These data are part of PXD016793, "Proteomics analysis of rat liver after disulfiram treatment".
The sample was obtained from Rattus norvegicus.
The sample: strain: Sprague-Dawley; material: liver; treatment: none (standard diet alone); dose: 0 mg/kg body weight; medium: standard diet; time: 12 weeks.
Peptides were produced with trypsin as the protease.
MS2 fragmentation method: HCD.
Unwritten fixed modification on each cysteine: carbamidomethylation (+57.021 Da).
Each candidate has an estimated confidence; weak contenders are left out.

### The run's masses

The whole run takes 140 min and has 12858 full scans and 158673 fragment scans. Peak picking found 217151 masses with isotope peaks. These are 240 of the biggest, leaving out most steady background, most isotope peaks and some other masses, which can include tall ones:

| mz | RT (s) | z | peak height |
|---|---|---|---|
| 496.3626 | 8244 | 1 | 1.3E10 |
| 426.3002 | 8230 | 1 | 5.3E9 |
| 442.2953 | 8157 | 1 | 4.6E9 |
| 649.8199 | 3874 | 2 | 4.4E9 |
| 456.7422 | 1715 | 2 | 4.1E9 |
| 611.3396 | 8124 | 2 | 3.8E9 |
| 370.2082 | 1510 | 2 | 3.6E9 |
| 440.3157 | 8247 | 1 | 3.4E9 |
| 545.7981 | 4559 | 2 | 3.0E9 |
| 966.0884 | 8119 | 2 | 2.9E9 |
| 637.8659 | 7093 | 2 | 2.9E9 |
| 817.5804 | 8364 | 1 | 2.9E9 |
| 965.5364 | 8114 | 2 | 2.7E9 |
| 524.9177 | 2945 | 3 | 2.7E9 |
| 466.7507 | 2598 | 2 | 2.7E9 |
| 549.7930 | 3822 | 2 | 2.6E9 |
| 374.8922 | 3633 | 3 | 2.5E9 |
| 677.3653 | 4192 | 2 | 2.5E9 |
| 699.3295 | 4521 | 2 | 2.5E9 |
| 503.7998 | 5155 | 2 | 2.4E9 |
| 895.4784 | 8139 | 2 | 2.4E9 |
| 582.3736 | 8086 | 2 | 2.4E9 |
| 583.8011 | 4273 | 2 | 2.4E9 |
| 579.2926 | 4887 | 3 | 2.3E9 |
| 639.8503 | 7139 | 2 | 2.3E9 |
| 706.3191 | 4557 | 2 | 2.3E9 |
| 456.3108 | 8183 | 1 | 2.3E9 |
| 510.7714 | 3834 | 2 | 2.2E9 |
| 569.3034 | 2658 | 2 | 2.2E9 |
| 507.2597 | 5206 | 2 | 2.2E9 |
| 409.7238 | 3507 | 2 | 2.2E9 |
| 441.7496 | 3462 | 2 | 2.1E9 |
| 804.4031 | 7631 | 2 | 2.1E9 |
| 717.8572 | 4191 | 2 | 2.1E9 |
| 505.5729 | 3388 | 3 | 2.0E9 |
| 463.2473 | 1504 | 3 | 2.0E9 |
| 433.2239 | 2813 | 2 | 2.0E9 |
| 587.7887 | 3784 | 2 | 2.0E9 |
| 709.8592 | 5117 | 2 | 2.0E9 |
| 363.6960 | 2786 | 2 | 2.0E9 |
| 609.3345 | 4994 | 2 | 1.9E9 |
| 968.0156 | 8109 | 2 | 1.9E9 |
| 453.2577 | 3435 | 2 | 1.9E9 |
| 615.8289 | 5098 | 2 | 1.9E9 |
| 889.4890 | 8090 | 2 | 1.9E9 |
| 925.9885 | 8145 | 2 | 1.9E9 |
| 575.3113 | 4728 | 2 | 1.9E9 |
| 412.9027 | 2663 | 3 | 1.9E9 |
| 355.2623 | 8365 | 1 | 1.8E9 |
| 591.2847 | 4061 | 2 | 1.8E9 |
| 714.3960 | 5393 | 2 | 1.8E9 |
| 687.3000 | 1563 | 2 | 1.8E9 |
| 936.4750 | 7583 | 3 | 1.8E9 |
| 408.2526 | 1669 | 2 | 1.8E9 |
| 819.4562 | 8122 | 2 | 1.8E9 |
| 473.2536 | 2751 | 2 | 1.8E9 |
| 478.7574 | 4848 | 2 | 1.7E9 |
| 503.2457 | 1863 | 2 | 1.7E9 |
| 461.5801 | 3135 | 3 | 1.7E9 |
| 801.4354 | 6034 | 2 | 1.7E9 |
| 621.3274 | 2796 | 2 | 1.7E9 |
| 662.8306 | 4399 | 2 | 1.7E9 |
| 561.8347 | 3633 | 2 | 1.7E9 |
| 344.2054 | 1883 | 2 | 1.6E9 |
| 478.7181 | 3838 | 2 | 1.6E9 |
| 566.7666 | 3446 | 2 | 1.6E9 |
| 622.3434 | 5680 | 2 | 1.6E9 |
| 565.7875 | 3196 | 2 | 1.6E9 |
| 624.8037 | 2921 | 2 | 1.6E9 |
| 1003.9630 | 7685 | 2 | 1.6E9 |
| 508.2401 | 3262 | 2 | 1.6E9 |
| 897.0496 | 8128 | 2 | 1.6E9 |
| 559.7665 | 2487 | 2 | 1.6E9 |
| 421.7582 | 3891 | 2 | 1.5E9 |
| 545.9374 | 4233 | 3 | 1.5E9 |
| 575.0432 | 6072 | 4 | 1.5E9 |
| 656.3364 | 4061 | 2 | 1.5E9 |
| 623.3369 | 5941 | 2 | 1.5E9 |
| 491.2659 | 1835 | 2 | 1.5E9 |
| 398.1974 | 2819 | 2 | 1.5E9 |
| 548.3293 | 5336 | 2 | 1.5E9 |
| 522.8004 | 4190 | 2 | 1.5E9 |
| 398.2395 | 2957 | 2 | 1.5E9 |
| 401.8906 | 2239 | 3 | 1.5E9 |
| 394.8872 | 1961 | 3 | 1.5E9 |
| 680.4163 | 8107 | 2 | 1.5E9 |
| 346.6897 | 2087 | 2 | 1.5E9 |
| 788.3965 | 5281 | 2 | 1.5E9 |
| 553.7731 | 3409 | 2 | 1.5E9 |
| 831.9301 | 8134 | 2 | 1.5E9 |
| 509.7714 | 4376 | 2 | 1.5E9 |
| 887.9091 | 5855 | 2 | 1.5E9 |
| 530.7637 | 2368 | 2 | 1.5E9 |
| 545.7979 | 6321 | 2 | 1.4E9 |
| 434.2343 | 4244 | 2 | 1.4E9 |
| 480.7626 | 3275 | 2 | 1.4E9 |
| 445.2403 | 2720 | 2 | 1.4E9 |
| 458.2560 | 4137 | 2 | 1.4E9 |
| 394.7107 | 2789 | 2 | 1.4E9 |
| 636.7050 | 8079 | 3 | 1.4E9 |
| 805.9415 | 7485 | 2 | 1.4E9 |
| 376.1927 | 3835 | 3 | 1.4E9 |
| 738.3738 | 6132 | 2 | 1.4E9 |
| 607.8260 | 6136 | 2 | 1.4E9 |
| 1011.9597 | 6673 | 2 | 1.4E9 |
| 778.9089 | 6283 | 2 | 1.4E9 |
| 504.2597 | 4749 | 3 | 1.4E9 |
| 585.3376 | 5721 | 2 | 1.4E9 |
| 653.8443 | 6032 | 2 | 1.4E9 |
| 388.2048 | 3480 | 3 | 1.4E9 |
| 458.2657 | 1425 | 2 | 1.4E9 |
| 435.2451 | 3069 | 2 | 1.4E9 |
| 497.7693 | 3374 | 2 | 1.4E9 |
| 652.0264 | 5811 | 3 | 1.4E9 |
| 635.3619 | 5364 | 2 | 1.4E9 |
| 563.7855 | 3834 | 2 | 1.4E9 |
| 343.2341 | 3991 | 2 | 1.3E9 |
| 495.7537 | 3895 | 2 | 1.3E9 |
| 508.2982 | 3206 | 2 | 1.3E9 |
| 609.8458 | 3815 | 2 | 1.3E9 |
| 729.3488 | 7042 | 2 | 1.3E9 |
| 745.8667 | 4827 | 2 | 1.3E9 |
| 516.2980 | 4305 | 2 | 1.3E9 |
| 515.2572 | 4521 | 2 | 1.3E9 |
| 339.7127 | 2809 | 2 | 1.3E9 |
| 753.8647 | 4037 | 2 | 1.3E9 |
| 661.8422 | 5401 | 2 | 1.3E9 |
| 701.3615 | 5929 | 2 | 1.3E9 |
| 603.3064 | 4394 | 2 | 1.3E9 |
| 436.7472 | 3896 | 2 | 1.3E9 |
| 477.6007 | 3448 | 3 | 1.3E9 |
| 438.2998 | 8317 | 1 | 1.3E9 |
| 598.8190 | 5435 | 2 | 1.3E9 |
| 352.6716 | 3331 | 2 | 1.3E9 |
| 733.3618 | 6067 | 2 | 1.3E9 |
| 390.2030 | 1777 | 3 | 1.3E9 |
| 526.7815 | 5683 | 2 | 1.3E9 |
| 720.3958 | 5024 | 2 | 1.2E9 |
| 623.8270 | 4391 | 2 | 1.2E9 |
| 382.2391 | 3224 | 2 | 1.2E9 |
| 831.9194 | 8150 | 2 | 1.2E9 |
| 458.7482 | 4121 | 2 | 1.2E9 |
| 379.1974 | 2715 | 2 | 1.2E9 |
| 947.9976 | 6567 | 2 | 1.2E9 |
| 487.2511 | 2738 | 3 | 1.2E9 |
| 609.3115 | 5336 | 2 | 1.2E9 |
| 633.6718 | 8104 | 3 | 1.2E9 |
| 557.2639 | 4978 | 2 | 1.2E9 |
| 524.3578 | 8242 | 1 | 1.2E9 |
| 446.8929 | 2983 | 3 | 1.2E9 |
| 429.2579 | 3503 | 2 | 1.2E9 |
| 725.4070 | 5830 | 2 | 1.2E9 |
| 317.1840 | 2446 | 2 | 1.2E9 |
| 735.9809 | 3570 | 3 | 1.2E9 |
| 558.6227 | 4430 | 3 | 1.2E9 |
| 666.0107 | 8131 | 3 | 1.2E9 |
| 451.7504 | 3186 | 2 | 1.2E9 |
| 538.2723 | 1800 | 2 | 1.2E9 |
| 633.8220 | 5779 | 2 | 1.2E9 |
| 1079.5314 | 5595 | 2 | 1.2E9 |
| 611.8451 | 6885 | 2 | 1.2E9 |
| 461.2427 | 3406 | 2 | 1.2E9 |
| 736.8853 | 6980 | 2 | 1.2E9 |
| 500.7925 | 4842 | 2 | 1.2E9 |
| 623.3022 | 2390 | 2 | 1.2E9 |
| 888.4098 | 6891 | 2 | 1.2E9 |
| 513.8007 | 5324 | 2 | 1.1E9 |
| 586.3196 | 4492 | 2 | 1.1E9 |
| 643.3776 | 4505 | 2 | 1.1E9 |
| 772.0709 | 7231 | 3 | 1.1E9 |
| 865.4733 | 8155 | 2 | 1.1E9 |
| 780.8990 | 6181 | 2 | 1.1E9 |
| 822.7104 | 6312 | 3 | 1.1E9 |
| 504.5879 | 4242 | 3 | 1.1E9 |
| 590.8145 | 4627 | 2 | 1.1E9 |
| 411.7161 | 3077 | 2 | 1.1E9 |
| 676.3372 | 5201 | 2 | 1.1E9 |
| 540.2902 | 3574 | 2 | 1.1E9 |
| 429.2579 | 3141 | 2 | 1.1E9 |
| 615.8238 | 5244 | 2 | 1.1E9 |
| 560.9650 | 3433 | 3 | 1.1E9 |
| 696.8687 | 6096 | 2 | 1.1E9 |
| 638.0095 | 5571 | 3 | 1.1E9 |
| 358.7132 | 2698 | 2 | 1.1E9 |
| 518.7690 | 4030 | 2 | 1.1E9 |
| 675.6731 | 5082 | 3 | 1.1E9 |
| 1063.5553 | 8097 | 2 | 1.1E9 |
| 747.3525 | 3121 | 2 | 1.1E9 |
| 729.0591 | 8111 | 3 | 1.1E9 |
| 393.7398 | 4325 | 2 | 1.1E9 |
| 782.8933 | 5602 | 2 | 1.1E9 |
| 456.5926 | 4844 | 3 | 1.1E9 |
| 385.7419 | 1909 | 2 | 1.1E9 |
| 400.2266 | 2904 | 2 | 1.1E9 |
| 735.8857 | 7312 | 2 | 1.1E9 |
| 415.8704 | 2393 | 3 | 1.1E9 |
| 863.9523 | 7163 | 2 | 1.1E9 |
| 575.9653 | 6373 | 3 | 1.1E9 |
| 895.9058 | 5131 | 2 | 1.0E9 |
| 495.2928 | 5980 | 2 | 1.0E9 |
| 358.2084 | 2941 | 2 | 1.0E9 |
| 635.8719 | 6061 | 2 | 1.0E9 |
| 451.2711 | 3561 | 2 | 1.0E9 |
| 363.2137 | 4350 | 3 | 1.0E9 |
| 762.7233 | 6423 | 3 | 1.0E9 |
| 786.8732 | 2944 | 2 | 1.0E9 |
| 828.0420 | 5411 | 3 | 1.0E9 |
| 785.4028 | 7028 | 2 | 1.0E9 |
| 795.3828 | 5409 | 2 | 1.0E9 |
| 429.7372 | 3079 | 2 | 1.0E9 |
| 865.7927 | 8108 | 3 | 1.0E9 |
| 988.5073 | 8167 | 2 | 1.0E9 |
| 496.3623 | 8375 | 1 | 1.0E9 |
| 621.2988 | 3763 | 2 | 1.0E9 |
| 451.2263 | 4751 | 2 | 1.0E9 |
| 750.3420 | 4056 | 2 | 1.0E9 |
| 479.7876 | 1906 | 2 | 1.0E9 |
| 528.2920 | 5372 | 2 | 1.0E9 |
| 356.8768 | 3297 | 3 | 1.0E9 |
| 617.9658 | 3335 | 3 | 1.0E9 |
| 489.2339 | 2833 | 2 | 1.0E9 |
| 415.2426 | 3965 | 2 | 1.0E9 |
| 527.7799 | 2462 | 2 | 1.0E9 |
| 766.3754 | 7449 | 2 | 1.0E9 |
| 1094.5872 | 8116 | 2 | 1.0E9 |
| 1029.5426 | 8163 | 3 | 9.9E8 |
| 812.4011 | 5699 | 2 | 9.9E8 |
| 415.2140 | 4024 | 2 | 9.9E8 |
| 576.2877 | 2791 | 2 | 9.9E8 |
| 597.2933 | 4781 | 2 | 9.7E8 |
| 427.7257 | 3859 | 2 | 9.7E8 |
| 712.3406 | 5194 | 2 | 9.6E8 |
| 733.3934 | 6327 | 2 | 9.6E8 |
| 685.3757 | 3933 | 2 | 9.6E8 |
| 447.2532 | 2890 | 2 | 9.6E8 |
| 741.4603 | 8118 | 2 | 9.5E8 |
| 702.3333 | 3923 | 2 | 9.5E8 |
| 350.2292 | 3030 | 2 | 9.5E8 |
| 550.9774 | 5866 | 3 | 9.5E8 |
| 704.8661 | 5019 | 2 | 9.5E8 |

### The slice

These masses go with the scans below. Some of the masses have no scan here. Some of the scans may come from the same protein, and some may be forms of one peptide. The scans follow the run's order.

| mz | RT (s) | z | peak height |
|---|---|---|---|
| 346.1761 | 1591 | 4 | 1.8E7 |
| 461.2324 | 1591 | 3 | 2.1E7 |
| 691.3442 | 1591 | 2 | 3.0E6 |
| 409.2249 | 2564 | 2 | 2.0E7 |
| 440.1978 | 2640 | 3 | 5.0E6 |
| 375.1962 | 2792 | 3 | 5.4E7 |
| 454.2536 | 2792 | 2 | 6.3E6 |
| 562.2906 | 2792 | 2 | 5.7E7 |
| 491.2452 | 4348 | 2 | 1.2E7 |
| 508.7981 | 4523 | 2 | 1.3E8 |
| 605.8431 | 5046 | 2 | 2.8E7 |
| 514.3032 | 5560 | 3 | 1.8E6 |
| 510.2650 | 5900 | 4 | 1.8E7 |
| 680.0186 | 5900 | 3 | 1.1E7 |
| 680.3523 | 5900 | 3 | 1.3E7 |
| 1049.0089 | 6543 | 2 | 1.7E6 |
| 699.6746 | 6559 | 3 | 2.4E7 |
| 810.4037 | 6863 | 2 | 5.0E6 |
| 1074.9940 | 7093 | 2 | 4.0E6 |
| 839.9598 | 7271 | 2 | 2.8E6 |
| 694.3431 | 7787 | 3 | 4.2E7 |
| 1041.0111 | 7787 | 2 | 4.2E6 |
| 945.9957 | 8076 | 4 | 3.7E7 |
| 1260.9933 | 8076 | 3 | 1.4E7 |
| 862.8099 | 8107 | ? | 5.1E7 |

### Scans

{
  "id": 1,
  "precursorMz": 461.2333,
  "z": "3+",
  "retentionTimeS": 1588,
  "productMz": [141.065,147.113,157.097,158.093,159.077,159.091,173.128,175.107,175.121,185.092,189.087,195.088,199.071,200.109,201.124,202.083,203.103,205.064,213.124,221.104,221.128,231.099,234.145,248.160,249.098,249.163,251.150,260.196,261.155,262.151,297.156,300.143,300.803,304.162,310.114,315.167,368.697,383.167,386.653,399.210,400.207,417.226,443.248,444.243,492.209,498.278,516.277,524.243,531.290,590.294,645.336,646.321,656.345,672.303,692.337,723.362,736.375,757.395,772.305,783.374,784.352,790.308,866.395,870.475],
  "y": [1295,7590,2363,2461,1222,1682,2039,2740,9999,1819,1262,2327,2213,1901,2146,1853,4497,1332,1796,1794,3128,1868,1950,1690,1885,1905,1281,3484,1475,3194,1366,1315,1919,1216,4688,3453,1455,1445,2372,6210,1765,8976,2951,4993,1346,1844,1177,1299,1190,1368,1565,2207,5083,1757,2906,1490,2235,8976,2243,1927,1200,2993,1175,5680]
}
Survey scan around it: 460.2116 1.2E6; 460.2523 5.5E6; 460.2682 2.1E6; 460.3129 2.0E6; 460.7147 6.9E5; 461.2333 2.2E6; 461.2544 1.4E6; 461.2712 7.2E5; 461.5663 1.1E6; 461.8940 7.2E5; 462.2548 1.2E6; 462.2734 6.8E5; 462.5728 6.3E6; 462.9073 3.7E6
Hits: {"TTDGHLTGTVHSR": "99%"}
From: N-acyl-aromatic-L-amino acid amidohydrolase (carboxylate-forming) (Acy3, Q5M876)
Ion assignments:
* 175.121 = y_1
* 262.151 = y_2
* 399.210 = y_3
* 200.109 = y_3^2
* 498.278 = y_4
* 656.345 = y_6
* 757.395 = y_7
* 870.475 = y_8
* 590.294 = y_11^2
* 203.103 = b_2
* 158.093 = y_1-17
* 185.092 = b_2-18
* 866.395 = b_9-18
* 175.107 = a_2
* 310.114 = internal-DGH

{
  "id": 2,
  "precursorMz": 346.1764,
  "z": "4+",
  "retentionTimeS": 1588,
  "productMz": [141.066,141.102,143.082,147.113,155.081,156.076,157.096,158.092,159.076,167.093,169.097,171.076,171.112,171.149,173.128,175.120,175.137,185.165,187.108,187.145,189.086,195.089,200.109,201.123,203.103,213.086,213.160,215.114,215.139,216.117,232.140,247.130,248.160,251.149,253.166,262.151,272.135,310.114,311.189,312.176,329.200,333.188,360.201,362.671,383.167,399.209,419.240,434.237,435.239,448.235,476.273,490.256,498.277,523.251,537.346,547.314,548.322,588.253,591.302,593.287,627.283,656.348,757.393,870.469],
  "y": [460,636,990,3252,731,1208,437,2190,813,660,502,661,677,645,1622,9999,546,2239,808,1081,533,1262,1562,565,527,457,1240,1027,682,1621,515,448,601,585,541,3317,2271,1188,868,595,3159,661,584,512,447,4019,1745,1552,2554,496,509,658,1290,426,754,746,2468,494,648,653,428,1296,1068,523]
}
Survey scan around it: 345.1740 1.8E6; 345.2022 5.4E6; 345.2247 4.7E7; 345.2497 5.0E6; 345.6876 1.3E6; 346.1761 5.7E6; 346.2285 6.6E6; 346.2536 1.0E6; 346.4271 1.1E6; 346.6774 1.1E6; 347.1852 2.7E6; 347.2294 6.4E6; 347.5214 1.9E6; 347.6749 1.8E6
Same neutral mass as scan 1, at another charge and at about the same time. Shared peaks include scan 1's y_1, y_2, y_3, y_3^2, y_4, y_6, y_7 and y_8.
Hits: {"TTDGHLTGTVHSR": "99%"}
From: N-acyl-aromatic-L-amino acid amidohydrolase (carboxylate-forming) (Acy3, Q5M876)
Ion assignments:
* 175.120 = y_1
* 262.151 = y_2
* 399.209 = y_3
* 200.109 = y_3^2
* 498.277 = y_4
* 656.348 = y_6
* 757.393 = y_7
* 870.469 = y_8
* 203.103 = b_2
* 158.092 = y_1-17
* 310.114 = internal-DGH

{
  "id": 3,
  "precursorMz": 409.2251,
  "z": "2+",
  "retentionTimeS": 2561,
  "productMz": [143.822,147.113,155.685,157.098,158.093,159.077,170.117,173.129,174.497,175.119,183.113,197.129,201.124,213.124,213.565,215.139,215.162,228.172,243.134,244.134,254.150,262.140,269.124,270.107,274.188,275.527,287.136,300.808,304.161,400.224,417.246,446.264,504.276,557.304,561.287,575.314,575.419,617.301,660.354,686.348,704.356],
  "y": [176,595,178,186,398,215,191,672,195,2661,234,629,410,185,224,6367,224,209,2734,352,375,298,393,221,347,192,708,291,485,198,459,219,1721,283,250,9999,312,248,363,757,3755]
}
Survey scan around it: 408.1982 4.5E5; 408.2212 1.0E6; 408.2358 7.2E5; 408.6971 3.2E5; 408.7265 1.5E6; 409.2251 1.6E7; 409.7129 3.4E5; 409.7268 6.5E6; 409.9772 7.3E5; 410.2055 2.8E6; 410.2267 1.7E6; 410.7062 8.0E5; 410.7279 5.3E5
Hits: {"LEASIER": "95%"}
From: Guanine nucleotide-binding protein subunit gamma (Gng12, A0A8I6GAY3)
Ion assignments:
* 175.119 = y_1
* 304.161 = y_2
* 417.246 = y_3
* 504.276 = y_4
* 575.314 = y_5
* 704.356 = y_6
* 243.134 = b_2
* 158.093 = y_1-17
* 287.136 = y_2-17
* 557.304 = y_5-18
* 686.348 = y_6-18
* 215.139 = a_2
* 159.077 = internal-AS
* 173.129 = internal-SI-28
* 183.113 = internal-SI-18
* 201.124 = internal-SI

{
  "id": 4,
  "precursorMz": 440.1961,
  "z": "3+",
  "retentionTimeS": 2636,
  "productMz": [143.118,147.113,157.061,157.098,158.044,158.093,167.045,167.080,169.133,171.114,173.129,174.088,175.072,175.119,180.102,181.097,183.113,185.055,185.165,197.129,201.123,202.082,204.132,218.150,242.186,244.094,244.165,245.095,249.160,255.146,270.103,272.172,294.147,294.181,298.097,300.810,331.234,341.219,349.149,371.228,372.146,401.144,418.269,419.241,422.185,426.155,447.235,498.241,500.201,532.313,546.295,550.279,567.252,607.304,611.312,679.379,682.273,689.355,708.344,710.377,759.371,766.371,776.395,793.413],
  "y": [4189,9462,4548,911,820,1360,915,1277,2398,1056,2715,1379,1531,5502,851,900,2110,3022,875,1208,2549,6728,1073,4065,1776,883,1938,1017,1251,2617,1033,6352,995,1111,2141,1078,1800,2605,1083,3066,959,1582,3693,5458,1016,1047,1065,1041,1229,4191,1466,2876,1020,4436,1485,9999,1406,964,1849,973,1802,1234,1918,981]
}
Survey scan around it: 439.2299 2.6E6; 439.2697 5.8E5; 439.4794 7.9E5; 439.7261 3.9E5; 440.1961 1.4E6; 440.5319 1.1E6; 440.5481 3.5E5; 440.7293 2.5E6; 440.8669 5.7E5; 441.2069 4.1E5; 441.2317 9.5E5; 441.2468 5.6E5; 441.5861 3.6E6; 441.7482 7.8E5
Hits: {"GACHGQTGMFPR": "95%"}
From: Growth factor receptor-bound protein 2 (Grb2, P62994)
Ion assignments:
* 175.119 = y_1
* 272.172 = y_2
* 419.241 = y_3
* 550.279 = y_4
* 607.304 = y_5
* 708.344 = y_6
* 426.155 = b_4
* 158.093 = y_1-17
* 255.146 = y_2-17
Another precursor seems to contribute: SNFNSLAK (2+), giving y_1 147.113, b_2 202.082, y_2 218.150, y_3 331.234, b_3 349.149, y_4 418.269, y_5 532.313, y_6 679.379

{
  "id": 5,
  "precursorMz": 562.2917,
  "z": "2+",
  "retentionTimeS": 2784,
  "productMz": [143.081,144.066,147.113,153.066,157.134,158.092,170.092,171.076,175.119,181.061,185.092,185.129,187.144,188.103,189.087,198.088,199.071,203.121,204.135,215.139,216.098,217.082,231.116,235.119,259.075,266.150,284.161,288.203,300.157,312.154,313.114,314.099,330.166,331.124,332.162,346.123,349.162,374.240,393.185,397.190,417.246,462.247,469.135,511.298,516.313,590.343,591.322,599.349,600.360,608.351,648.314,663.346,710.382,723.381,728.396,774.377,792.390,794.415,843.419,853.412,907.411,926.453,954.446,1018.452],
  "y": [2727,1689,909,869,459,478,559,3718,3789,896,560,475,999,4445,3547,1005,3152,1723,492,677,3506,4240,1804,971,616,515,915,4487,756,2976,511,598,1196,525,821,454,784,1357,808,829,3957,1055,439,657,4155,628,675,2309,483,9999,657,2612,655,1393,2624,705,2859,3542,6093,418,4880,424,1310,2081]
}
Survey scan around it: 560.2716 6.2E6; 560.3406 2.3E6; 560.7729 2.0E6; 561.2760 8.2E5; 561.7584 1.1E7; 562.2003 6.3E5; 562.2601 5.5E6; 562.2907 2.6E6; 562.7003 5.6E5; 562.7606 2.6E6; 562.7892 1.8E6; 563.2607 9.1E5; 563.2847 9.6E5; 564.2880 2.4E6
Hits: {"DTIADPHNLK": "99%"}
From: Oxaloacetate tautomerase Fahd2a, mitochondrial (Fahd2a, B2RYW9)
Ion assignments:
* 147.113 = y_1
* 374.240 = y_3
* 511.298 = y_4
* 608.351 = y_5
* 723.381 = y_6
* 794.415 = y_7
* 217.082 = b_2
* 330.166 = b_3
* 591.322 = y_5-17
* 199.071 = b_2-18
* 312.154 = b_3-18
* 189.087 = a_2
* 300.157 = internal-IAD
* 349.162 = internal-PHN
* 462.247 = internal-PHNL

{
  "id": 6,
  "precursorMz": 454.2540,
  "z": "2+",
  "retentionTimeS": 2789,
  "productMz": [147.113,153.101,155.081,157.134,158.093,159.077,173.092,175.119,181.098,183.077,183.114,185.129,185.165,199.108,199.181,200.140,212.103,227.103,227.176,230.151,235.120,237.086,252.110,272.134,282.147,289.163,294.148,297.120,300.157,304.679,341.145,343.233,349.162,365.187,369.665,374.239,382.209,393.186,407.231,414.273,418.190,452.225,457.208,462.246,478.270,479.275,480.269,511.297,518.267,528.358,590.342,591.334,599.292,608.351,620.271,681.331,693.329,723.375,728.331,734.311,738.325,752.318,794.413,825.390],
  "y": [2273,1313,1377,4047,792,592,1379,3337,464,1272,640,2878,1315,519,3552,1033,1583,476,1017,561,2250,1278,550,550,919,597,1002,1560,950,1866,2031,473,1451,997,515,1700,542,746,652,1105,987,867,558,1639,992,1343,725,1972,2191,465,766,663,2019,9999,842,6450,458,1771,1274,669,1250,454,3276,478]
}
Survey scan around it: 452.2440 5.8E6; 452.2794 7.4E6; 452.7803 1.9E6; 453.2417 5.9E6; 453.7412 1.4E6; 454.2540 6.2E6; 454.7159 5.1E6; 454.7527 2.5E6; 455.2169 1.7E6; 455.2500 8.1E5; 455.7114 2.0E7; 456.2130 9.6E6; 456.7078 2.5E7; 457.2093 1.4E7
Against scan 5, the neutral mass is about 216.08 Da lighter. The two peak together, so the shorter may have broken off the longer in the ion source. The peaks in common include scan 5's y_1, y_3, y_4, y_5, y_6 and y_7.
Hits: {"IADPHNLK": "99%"}
From: Oxaloacetate tautomerase Fahd2a, mitochondrial (Fahd2a, B2RYW9)
Ion assignments:
* 147.113 = y_1
* 374.239 = y_3
* 511.297 = y_4
* 608.351 = y_5
* 304.679 = y_5^2
* 723.375 = y_6
* 794.413 = y_7
* 185.129 = b_2
* 300.157 = b_3
* 282.147 = b_3-18
* 157.134 = a_2
* 349.162 = internal-PHN
* 462.246 = internal-PHNL

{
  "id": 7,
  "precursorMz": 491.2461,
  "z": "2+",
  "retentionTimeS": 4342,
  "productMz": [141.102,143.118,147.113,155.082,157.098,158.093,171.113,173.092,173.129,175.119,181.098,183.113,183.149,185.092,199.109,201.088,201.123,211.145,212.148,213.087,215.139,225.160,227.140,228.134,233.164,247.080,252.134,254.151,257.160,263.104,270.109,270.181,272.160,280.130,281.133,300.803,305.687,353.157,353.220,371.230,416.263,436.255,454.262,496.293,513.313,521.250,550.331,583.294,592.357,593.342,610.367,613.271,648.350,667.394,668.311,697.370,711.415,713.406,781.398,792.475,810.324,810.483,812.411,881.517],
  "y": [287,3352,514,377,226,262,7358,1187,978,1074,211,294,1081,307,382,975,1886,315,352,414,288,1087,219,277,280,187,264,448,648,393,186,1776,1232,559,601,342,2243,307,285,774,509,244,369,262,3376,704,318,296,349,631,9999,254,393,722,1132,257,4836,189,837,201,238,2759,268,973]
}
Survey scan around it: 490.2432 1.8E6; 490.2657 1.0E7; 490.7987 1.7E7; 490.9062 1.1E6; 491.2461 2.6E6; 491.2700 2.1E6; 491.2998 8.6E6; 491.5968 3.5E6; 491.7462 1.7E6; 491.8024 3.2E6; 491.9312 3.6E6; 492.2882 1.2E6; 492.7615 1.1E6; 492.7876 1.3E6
Hits: {"AELFSQMR": "90%"}
From: N-acyl-aromatic-L-amino acid amidohydrolase (carboxylate-forming) (Acy3, Q5M876)
Ion assignments:
* 175.119 = y_1
* 521.250 = y_4
* 668.311 = y_5
* 781.398 = y_6
* 201.088 = b_2
* 158.093 = y_1-17
* 173.092 = a_2

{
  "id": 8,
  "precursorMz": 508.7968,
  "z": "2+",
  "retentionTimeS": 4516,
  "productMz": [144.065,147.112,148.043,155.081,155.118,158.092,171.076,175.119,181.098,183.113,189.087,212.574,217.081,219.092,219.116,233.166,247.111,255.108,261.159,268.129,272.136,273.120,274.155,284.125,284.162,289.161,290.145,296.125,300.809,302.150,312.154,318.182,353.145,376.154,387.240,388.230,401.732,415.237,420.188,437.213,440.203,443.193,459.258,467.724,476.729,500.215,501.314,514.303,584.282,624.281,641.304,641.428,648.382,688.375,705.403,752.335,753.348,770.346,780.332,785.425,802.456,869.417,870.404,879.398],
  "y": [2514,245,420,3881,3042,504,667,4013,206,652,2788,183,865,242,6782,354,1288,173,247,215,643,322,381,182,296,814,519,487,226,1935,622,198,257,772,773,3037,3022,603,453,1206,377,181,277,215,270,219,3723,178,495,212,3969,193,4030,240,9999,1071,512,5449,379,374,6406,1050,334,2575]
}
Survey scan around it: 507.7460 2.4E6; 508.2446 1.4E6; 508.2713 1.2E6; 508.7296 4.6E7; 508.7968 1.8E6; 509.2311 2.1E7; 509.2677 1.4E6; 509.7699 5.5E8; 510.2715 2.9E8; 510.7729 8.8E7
Hits: no reliable match
Several fragments fit a peptide of similar m/z: M(ox)VEGFFDR (2+), giving y_1 175.119, b_2 247.111, y_2 290.145, b_3 376.154, y_3 437.213, y_4 584.282, y_5 641.304, y_6 770.346, y_7 869.417

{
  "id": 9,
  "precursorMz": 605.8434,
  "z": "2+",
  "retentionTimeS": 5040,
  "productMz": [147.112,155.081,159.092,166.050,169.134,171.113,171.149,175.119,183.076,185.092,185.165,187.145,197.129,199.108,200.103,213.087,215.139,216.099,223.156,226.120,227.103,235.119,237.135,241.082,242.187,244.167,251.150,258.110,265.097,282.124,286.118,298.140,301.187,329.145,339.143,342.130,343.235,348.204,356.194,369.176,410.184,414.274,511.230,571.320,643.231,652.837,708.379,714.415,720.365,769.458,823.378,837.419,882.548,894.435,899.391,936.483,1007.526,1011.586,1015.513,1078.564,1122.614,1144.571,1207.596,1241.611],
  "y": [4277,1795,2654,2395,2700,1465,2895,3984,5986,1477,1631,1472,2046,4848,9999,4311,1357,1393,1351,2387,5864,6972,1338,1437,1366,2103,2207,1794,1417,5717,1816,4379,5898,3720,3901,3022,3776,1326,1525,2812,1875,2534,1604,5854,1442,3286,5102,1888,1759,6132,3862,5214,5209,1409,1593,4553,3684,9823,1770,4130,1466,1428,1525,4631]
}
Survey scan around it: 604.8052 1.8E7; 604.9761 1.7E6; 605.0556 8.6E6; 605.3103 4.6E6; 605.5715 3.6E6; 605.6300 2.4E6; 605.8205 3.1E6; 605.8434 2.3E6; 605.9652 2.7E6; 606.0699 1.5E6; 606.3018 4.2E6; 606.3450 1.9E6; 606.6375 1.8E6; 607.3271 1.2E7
Hits: {"AQELNQLLGPK": "99%"}
From: N-acyl-aromatic-L-amino acid amidohydrolase (carboxylate-forming) (Acy3, Q5M876)
Ion assignments:
* 147.112 = y_1
* 244.167 = y_2
* 301.187 = y_3
* 414.274 = y_4
* 769.458 = y_7
* 882.548 = y_8
* 1011.586 = y_9
* 200.103 = b_2
* 329.145 = b_3
* 1122.614 = y_10-17
* 183.076 = b_2-17
* 356.194 = internal-LNQ
Another precursor seems to contribute: RGYVKAGPWTPEAAVEHPEAVR (4+), giving y_1 175.119, y_5 571.320, y_6 708.379, y_7 837.419, y_9 1007.526, y_10 1078.564

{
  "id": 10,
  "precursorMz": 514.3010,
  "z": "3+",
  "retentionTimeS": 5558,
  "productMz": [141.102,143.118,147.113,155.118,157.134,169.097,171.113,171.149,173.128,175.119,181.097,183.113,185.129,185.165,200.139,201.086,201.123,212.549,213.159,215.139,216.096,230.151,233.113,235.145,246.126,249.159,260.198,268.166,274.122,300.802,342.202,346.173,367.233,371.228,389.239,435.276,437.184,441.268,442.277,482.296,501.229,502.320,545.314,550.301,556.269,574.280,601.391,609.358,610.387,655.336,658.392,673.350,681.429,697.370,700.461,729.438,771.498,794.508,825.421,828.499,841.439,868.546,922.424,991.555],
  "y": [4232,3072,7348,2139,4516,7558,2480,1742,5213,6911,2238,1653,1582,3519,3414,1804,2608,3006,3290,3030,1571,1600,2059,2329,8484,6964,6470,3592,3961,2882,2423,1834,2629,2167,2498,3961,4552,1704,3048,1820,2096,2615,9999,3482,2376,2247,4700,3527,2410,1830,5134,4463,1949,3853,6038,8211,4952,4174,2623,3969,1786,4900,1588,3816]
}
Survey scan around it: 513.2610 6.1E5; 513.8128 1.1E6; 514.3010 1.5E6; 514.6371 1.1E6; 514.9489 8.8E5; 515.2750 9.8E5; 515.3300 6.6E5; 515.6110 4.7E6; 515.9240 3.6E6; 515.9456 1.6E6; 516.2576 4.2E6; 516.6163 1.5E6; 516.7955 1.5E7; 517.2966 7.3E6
Hits: {"TKAEGSVPAVVIEIK": "99%"}
From: Proton-coupled zinc antiporter SLC30A1 (Slc30a1, Q62720)
Ion assignments:
* 147.113 = y_1
* 260.198 = y_2
* 389.239 = y_3
* 502.320 = y_4
* 601.391 = y_5
* 700.461 = y_6
* 771.498 = y_7
* 868.546 = y_8
* 230.151 = b_2
* 574.280 = b_6
* 673.350 = b_7
* 841.439 = b_9
* 371.228 = y_3-18
* 556.269 = b_6-18
* 655.336 = b_7-18
* 268.166 = internal-VPA
* 342.202 = internal-VIE
* 367.233 = internal-VPAV
* 441.268 = internal-VVIE
* 609.358 = internal-PAVVIE

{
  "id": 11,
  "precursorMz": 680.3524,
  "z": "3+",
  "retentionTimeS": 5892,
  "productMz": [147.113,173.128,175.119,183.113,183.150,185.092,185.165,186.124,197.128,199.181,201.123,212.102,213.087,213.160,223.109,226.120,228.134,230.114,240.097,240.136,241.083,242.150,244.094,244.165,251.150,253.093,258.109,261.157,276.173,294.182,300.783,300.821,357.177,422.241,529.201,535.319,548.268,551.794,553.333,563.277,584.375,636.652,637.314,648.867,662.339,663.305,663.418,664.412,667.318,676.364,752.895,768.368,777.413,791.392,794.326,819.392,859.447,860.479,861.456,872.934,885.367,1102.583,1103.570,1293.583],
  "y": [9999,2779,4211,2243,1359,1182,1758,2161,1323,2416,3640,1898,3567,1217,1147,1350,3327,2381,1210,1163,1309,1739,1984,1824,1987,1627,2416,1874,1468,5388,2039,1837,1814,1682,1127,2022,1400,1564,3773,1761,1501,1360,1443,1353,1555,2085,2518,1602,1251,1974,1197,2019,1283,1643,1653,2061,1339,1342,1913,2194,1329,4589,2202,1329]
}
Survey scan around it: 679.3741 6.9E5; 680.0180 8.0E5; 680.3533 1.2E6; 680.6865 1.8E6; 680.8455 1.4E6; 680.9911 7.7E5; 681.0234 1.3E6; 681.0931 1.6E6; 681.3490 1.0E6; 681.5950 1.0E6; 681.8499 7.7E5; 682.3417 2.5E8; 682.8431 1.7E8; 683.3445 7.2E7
Hits: {"LQDHDFEPLRPGEPIFK isolated at M+1": "40%"}
From: N-acyl-aromatic-L-amino acid amidohydrolase (carboxylate-forming) (Acy3, Q5M876), if the peptide is right
Ion assignments:
* 147.113 = y_1
* 294.182 = y_2
* 242.150 = b_2
* 357.177 = b_3
* 885.367 = b_7
* 872.934 = b_15^2

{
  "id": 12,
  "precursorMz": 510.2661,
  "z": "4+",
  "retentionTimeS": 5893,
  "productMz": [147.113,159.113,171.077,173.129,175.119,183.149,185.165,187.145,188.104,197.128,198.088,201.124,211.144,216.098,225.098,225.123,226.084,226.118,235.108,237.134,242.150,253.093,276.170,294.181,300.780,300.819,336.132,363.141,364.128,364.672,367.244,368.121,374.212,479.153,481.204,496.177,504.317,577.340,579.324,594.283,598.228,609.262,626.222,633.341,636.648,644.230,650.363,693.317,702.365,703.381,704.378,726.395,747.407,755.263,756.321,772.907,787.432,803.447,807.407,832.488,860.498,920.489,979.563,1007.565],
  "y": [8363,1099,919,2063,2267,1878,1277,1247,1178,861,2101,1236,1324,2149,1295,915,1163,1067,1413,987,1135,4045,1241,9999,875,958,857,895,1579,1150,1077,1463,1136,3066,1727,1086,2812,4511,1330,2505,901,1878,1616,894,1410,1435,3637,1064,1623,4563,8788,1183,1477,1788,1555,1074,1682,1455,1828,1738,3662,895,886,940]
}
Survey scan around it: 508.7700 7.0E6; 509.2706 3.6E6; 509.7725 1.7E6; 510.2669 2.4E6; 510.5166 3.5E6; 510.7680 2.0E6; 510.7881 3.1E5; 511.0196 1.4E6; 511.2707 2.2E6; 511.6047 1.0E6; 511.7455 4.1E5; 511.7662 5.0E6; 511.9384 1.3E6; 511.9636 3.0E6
Hits: {"LQDHDFEPLRPGEPIFK": "99%"}
From: N-acyl-aromatic-L-amino acid amidohydrolase (carboxylate-forming) (Acy3, Q5M876)
Ion assignments:
* 147.113 = y_1
* 294.181 = y_2
* 504.317 = y_4
* 787.432 = y_7
* 577.340 = y_10^2
* 772.907 = y_13^2
* 242.150 = b_2
* 609.262 = b_5
* 276.170 = y_2-18
* 633.341 = y_11-17^2
* 225.123 = b_2-17
* 367.244 = internal-PLR
* 368.121 = internal-DHD
* 496.177 = internal-QDHD
* 650.363 = internal-PLRPGE

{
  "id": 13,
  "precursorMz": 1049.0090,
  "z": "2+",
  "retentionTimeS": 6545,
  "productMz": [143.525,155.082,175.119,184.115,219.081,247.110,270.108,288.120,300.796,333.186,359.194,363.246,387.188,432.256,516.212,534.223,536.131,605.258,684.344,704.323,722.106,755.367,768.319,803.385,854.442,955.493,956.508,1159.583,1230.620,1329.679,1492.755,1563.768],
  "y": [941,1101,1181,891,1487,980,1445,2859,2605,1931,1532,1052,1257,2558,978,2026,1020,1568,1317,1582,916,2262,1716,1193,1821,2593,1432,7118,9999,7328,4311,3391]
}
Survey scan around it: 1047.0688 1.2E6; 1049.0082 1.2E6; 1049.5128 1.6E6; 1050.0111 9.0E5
Hits: {"ATDVM(ox)AYVAGFTVAHDVSAR": "99%"}
From: Oxaloacetate tautomerase Fahd2a, mitochondrial (Fahd2a, B2RYW9)
Ion assignments:
* 175.119 = y_1
* 333.186 = y_3
* 432.256 = y_4
* 684.344 = y_6
* 755.367 = y_7
* 854.442 = y_8
* 955.493 = y_9
* 1159.583 = y_11
* 1230.620 = y_12
* 1329.679 = y_13
* 1492.755 = y_14
* 1563.768 = y_15
* 288.120 = b_3
* 387.188 = b_4
* 534.223 = b_5
* 605.258 = b_6
* 768.319 = b_7
* 155.082 = b_2-18
* 270.108 = b_3-18
* 516.212 = b_5-18
* 704.323 = b_7-64
* 359.194 = a_4
* 219.081 = internal-M(ox)A
* 247.110 = internal-VM(ox)

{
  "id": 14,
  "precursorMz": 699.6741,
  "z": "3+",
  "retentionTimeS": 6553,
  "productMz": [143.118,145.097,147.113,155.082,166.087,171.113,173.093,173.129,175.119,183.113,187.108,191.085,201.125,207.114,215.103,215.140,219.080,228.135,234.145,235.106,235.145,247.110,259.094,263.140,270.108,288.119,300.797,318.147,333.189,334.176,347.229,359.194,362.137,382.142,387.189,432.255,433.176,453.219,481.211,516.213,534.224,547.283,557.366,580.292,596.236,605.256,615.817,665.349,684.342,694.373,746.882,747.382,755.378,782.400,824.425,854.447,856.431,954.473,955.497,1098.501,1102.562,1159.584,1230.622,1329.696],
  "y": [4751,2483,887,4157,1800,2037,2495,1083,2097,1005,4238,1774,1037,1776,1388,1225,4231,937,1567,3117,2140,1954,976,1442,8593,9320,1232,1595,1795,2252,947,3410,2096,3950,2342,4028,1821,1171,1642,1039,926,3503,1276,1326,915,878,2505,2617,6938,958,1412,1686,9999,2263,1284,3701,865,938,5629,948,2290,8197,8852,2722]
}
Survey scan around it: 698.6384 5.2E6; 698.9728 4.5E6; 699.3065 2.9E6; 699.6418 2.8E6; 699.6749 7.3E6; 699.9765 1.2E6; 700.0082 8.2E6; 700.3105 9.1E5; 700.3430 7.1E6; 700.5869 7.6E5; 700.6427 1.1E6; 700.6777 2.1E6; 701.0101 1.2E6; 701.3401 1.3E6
The same neutral mass as scan 13, at another charge and at about the same time. The peaks in common include that scan's y_4, y_6, y_7, y_8, y_9, y_11, y_12 and y_13.
Hits: {"ATDVM(ox)AYVAGFTVAHDVSAR": "99%"}
From: Oxaloacetate tautomerase Fahd2a, mitochondrial (Fahd2a, B2RYW9)
Ion assignments:
* 175.119 = y_1
* 333.189 = y_3
* 432.255 = y_4
* 547.283 = y_5
* 684.342 = y_6
* 755.378 = y_7
* 854.447 = y_8
* 955.497 = y_9
* 1102.562 = y_10
* 1159.584 = y_11
* 580.292 = y_11^2
* 1230.622 = y_12
* 615.817 = y_12^2
* 1329.696 = y_13
* 665.349 = y_13^2
* 746.882 = y_14^2
* 782.400 = y_15^2
* 173.093 = b_2
* 288.119 = b_3
* 387.189 = b_4
* 534.224 = b_5
* 605.256 = b_6
* 155.082 = b_2-18
* 270.108 = b_3-18
* 516.213 = b_5-18
* 145.097 = a_2
* 359.194 = a_4
* 143.118 = internal-VA-28
* 171.113 = internal-VA
* 173.129 = internal-TV-28
* 183.113 = internal-TV-18
* 187.108 = internal-VS
* 191.085 = internal-M(ox)A-28
* 201.125 = internal-TV
* 207.114 = internal-AY-28
* 215.103 = internal-DV
* 219.080 = internal-M(ox)A
* 228.135 = internal-VAG
* 235.106 = internal-AY
* 235.145 = internal-YV-28
* 247.110 = internal-VM(ox)
* 263.140 = internal-YV
* 318.147 = internal-VM(ox)A
* 334.176 = internal-AYV
* 362.137 = internal-DVM(ox)
* 382.142 = internal-M(ox)AY
* 433.176 = internal-DVM(ox)A
* 481.211 = internal-VM(ox)AY
* 747.382 = y_14^2+i

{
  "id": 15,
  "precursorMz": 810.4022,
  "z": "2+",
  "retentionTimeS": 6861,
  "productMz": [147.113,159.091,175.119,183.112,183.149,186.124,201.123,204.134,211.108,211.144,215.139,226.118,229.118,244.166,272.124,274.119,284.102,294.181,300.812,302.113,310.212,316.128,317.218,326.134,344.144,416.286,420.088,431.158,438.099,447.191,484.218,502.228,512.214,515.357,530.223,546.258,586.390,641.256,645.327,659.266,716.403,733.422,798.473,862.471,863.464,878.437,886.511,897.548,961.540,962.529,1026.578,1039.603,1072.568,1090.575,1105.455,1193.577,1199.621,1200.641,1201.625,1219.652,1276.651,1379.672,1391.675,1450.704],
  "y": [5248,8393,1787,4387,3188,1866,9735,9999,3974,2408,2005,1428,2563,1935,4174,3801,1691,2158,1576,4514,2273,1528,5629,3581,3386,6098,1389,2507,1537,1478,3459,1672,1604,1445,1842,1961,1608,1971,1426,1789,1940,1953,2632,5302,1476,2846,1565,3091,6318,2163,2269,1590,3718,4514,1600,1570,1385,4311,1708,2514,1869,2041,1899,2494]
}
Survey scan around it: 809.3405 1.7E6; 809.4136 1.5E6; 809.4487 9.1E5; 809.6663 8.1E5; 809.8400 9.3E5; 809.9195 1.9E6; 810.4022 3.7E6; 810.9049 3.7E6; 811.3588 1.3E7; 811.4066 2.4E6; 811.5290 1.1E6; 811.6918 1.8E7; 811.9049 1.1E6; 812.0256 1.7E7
Hits: {"EVDWEVEM(ox)AVVIGK": "99%"}
From: Oxaloacetate tautomerase Fahd2a, mitochondrial (Fahd2a, B2RYW9)
Ion assignments:
* 147.113 = y_1
* 204.134 = y_2
* 317.218 = y_3
* 416.286 = y_4
* 515.357 = y_5
* 586.390 = y_6
* 733.422 = y_7
* 862.471 = y_8
* 961.540 = y_9
* 1090.575 = y_10
* 1276.651 = y_11
* 1391.675 = y_12
* 229.118 = b_2
* 344.144 = b_3
* 530.223 = b_4
* 659.266 = b_5
* 1105.455 = b_9
* 186.124 = y_2-18
* 716.403 = y_7-17
* 798.473 = y_8-64
* 1026.578 = y_10-64
* 1072.568 = y_10-18
* 211.108 = b_2-18
* 326.134 = b_3-18
* 512.214 = b_4-18
* 641.256 = b_5-18
* 201.123 = a_2
* 502.228 = a_4
* 274.119 = internal-DW-28
* 302.113 = internal-DW
* 316.128 = internal-WE
* 431.158 = internal-DWE
* 447.191 = internal-VEM(ox)A
* 159.091 = W immonium

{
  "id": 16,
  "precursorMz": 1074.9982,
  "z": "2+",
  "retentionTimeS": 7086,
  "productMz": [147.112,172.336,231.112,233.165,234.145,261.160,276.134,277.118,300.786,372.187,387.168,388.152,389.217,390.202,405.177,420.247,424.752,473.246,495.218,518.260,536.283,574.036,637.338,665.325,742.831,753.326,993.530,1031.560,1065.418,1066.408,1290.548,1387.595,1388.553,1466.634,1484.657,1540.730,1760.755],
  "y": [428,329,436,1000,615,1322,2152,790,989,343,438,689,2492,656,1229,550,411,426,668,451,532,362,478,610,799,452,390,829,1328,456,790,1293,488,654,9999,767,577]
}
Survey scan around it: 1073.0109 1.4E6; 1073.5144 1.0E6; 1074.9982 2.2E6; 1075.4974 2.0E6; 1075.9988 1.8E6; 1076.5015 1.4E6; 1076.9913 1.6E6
Hits: {"LFQFEPPGTESYSMDSVSK": "99%"}
From: N-acyl-aromatic-L-amino acid amidohydrolase (carboxylate-forming) (Acy3, Q5M876)
Ion assignments:
* 147.112 = y_1
* 234.145 = y_2
* 420.247 = y_4
* 1290.548 = y_12
* 1387.595 = y_13
* 1484.657 = y_14
* 742.831 = y_14^2
* 1760.755 = y_16
* 261.160 = b_2
* 389.217 = b_3
* 536.283 = b_4
* 665.325 = b_5
* 372.187 = b_3-17
* 1466.634 = b_13-17
* 233.165 = a_2
* 276.134 = internal-FQ
* 277.118 = internal-FE
* 405.177 = internal-QFE

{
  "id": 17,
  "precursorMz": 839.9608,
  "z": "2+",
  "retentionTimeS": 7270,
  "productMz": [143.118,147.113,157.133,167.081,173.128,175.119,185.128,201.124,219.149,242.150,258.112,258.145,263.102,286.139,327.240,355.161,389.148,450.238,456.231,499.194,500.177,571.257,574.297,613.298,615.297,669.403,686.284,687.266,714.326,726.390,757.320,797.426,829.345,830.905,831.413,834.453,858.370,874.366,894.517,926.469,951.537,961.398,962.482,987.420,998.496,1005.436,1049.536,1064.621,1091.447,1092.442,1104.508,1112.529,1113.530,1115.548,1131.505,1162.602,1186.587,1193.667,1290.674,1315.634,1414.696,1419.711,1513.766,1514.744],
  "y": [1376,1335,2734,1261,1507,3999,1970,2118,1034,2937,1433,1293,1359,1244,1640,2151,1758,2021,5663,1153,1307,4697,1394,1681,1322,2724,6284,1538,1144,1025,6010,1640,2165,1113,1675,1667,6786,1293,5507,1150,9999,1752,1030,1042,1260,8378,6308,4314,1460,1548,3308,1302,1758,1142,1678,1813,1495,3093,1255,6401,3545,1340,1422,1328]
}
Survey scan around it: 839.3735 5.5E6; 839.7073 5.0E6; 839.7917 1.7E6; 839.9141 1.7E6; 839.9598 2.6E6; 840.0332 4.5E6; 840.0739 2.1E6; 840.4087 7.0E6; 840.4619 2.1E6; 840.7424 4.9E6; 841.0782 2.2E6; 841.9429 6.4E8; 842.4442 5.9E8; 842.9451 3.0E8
Hits: {"N(deam)GISLELGPQPQGVLR": "90%"}
From: N-acyl-aromatic-L-amino acid amidohydrolase (carboxylate-forming) (Acy3, Q5M876)
Ion assignments:
* 175.119 = y_1
* 669.403 = y_6
* 894.517 = y_8
* 951.537 = y_9
* 1064.621 = y_10
* 1193.667 = y_11
* 286.139 = b_3
* 615.297 = b_6
* 355.161 = b_4-18
* 258.145 = a_3

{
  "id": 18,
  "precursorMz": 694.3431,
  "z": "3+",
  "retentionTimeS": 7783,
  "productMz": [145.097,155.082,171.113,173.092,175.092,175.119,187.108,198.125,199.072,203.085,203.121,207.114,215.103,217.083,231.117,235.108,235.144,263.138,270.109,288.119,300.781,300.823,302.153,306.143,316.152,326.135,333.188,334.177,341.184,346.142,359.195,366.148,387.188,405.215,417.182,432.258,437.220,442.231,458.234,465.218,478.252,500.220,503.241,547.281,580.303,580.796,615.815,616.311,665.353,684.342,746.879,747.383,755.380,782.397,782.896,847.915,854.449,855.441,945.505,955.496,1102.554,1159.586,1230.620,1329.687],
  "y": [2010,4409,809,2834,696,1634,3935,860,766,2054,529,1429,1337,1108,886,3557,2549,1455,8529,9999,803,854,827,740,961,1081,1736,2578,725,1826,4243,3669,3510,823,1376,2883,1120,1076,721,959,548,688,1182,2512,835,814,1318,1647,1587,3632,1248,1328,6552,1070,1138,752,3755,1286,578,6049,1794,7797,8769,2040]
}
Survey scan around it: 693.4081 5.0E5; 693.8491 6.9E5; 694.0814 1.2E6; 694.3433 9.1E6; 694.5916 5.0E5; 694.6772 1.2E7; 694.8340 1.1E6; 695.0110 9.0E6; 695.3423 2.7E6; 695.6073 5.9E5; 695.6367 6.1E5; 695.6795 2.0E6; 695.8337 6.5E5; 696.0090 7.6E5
Against scan 14, the neutral mass is about 15.99 Da lighter. Shared peaks include scan 14's y_11, y_11^2, y_12, y_12^2, y_13, y_13^2, y_14^2 and y_15^2.
Hits: {"ATDVMAYVAGFTVAHDVSAR": "99%"}
From: Oxaloacetate tautomerase Fahd2a, mitochondrial (Fahd2a, B2RYW9)
Ion assignments:
* 175.119 = y_1
* 333.188 = y_3
* 432.258 = y_4
* 547.281 = y_5
* 684.342 = y_6
* 755.380 = y_7
* 854.449 = y_8
* 955.496 = y_9
* 478.252 = y_9^2
* 1102.554 = y_10
* 1159.586 = y_11
* 580.303 = y_11^2
* 1230.620 = y_12
* 615.815 = y_12^2
* 1329.687 = y_13
* 665.353 = y_13^2
* 746.879 = y_14^2
* 782.397 = y_15^2
* 847.915 = y_16^2
* 173.092 = b_2
* 288.119 = b_3
* 387.188 = b_4
* 155.082 = b_2-18
* 270.109 = b_3-18
* 500.220 = b_5-18
* 145.097 = a_2
* 359.195 = a_4
* 171.113 = internal-VA
* 175.092 = internal-MA-28
* 187.108 = internal-VS
* 199.072 = internal-TD-18
* 203.085 = internal-MA
* 203.121 = internal-VM-28
* 207.114 = internal-AY-28
* 215.103 = internal-DV
* 217.083 = internal-TD
* 231.117 = internal-VM
* 235.108 = internal-AY
* 235.144 = internal-YV-28
* 263.138 = internal-YV
* 302.153 = internal-VMA
* 306.143 = internal-GFT
* 316.152 = internal-TDV
* 334.177 = internal-AYV
* 346.142 = internal-DVM
* 366.148 = internal-MAY
* 405.215 = internal-AYVA
* 417.182 = internal-DVMA
* 465.218 = internal-VMAY
* 616.311 = y_12^2+i
* 747.383 = y_14^2+i
* 782.896 = y_15^2+i

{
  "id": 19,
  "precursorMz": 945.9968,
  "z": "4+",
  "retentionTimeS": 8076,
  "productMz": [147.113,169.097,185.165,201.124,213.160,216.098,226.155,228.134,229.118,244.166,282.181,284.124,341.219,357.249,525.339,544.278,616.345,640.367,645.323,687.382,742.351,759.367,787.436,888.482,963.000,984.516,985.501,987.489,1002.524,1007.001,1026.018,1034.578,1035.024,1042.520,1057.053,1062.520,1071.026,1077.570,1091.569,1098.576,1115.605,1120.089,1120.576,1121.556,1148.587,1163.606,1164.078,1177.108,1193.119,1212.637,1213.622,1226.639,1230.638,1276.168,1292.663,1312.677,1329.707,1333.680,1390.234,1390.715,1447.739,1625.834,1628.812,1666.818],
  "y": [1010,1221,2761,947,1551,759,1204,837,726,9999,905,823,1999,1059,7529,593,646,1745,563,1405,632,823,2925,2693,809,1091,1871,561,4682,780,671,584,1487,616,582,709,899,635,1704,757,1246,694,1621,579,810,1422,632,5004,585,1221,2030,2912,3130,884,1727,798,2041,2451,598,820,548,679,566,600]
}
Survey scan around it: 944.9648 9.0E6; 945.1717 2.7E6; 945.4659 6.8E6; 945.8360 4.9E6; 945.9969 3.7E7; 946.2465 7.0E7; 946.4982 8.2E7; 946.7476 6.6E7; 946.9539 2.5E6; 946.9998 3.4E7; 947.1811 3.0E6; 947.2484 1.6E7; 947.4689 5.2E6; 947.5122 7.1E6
Hits: {"LVQFQAPHLEEPHVGLESGIGGGVVDLNTFDPALPK": "99%"}
From: Oxaloacetate tautomerase Fahd2a, mitochondrial (Fahd2a, B2RYW9)
Ion assignments:
* 147.113 = y_1
* 244.166 = y_2
* 357.249 = y_3
* 525.339 = y_5
* 640.367 = y_6
* 787.436 = y_7
* 888.482 = y_8
* 1002.524 = y_9
* 1115.605 = y_10
* 1230.638 = y_11
* 1329.707 = y_12
* 213.160 = b_2
* 341.219 = b_3
* 616.345 = b_5
* 687.382 = b_6
* 1034.578 = b_9
* 1292.663 = b_11
* 1625.834 = b_14
* 963.000 = b_17^2
* 1035.024 = b_19^2
* 1091.569 = b_20^2
* 1120.089 = b_21^2
* 1148.587 = b_22^2
* 1177.108 = b_23^2
* 1226.639 = b_24^2
* 1276.168 = b_25^2
* 1333.680 = b_26^2
* 1390.234 = b_27^2
* 1628.812 = b_31^2
* 226.155 = y_2-18
* 984.516 = y_9-18
* 985.501 = y_9-17
* 1212.637 = y_11-18
* 1312.677 = y_12-17
* 1026.018 = b_19-18^2
* 185.165 = a_2
* 169.097 = internal-AP
* 201.124 = internal-DL-28
* 216.098 = internal-NT
* 228.134 = internal-VQ
* 229.118 = internal-DL
* 282.181 = internal-PAL
* 284.124 = internal-DPA

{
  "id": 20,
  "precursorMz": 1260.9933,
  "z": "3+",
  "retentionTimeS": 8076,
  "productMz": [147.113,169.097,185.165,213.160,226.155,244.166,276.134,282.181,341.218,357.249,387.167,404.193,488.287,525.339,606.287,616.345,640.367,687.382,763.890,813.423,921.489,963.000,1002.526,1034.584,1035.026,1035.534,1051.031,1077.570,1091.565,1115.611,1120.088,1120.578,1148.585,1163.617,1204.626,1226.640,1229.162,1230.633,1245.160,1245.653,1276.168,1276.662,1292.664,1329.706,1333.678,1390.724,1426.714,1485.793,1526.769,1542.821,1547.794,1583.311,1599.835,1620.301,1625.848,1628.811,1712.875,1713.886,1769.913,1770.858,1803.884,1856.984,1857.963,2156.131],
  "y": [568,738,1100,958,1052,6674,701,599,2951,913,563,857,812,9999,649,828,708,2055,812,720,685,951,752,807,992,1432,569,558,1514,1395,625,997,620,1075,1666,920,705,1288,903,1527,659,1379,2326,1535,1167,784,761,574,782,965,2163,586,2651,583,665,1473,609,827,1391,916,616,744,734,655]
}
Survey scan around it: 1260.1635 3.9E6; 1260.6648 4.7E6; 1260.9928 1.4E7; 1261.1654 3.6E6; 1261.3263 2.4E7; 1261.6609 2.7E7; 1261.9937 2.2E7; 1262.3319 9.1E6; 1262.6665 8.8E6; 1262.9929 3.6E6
Same neutral mass as scan 19, at another charge and at about the same time. Shared peaks include scan 19's y_2, y_3, y_5, y_6, y_9, y_10, y_11 and y_12.
Hits: {"LVQFQAPHLEEPHVGLESGIGGGVVDLNTFDPALPK": "99%"}
From: Oxaloacetate tautomerase Fahd2a, mitochondrial (Fahd2a, B2RYW9)
Ion assignments:
* 147.113 = y_1
* 244.166 = y_2
* 357.249 = y_3
* 525.339 = y_5
* 640.367 = y_6
* 1002.526 = y_9
* 1115.611 = y_10
* 1230.633 = y_11
* 1329.706 = y_12
* 1485.793 = y_14
* 1542.821 = y_15
* 1599.835 = y_16
* 1856.984 = y_19
* 2156.131 = y_22
* 1245.160 = y_25^2
* 1547.794 = y_30^2
* 1583.311 = y_31^2
* 213.160 = b_2
* 341.218 = b_3
* 488.287 = b_4
* 616.345 = b_5
* 687.382 = b_6
* 921.489 = b_8
* 1034.584 = b_9
* 1163.617 = b_10
* 1292.664 = b_11
* 1526.769 = b_13
* 763.890 = b_13^2
* 1625.848 = b_14
* 813.423 = b_14^2
* 963.000 = b_17^2
* 1035.026 = b_19^2
* 1091.565 = b_20^2
* 1120.088 = b_21^2
* 1148.585 = b_22^2
* 1226.640 = b_24^2
* 1276.168 = b_25^2
* 1333.678 = b_26^2
* 1628.811 = b_31^2
* 1712.875 = b_33^2
* 226.155 = y_2-18
* 1620.301 = b_31-17^2
* 185.165 = a_2
* 169.097 = internal-AP
* 276.134 = internal-QF
* 282.181 = internal-PAL
* 404.193 = internal-QFQ
* 606.287 = internal-PHLEE
* 1035.534 = b_19^2+i
* 1245.653 = y_25^2+i
* 1276.662 = b_25^2+i

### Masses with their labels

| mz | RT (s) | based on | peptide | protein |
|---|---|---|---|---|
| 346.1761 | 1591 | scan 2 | TTDGHLTGTVHSR | Acy3 |
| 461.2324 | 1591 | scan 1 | TTDGHLTGTVHSR | Acy3 |
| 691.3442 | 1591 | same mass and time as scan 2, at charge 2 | TTDGHLTGTVHSR | Acy3 |
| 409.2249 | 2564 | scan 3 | LEASIER | Gng12 |
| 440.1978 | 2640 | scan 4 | GACHGQTGMFPR | Grb2 |
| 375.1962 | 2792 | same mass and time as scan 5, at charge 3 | DTIADPHNLK | Fahd2a |
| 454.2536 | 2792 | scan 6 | IADPHNLK | Fahd2a |
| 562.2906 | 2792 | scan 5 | DTIADPHNLK | Fahd2a |
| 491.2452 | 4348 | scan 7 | AELFSQMR | Acy3 |
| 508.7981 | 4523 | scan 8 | unlabelled | - |
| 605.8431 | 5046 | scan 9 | AQELNQLLGPK | Acy3 |
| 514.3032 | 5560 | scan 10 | TKAEGSVPAVVIEIK | Slc30a1 |
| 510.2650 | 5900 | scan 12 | LQDHDFEPLRPGEPIFK | Acy3 |
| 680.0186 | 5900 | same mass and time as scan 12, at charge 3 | LQDHDFEPLRPGEPIFK | Acy3 |
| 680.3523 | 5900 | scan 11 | LQDHDFEPLRPGEPIFK isolated at M+1 (only a guess) | Acy3, if the peptide is right |
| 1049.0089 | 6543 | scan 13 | ATDVM(ox)AYVAGFTVAHDVSAR | Fahd2a |
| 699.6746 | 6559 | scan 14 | ATDVM(ox)AYVAGFTVAHDVSAR | Fahd2a |
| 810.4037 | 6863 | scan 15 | EVDWEVEM(ox)AVVIGK | Fahd2a |
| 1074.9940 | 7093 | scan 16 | LFQFEPPGTESYSMDSVSK | Acy3 |
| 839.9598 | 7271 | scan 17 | N(deam)GISLELGPQPQGVLR | Acy3 |
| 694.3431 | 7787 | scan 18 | ATDVMAYVAGFTVAHDVSAR | Fahd2a |
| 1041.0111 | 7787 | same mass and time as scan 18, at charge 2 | ATDVMAYVAGFTVAHDVSAR | Fahd2a |
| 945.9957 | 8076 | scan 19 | LVQFQAPHLEEPHVGLESGIGGGVVDLNTFDPALPK | Fahd2a |
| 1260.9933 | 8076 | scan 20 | LVQFQAPHLEEPHVGLESGIGGGVVDLNTFDPALPK | Fahd2a |
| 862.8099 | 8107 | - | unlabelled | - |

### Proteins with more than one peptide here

- Scans 1, 2, 7, 9, 12, 16 and 17: 6 peptides of N-acyl-aromatic-L-amino acid amidohydrolase (carboxylate-forming) (Acy3, Q5M876). These scans cover residues 93-103, 154-196 and 234-263 of its 319 residues. Scan 11 may belong here too.
- Scans 5, 6, 13, 14, 15, 18, 19 and 20: 5 peptides of Oxaloacetate tautomerase Fahd2a, mitochondrial (Fahd2a, B2RYW9). These scans cover residues 29-64, 155-168, 175-194 and 224-233 of its 313 residues.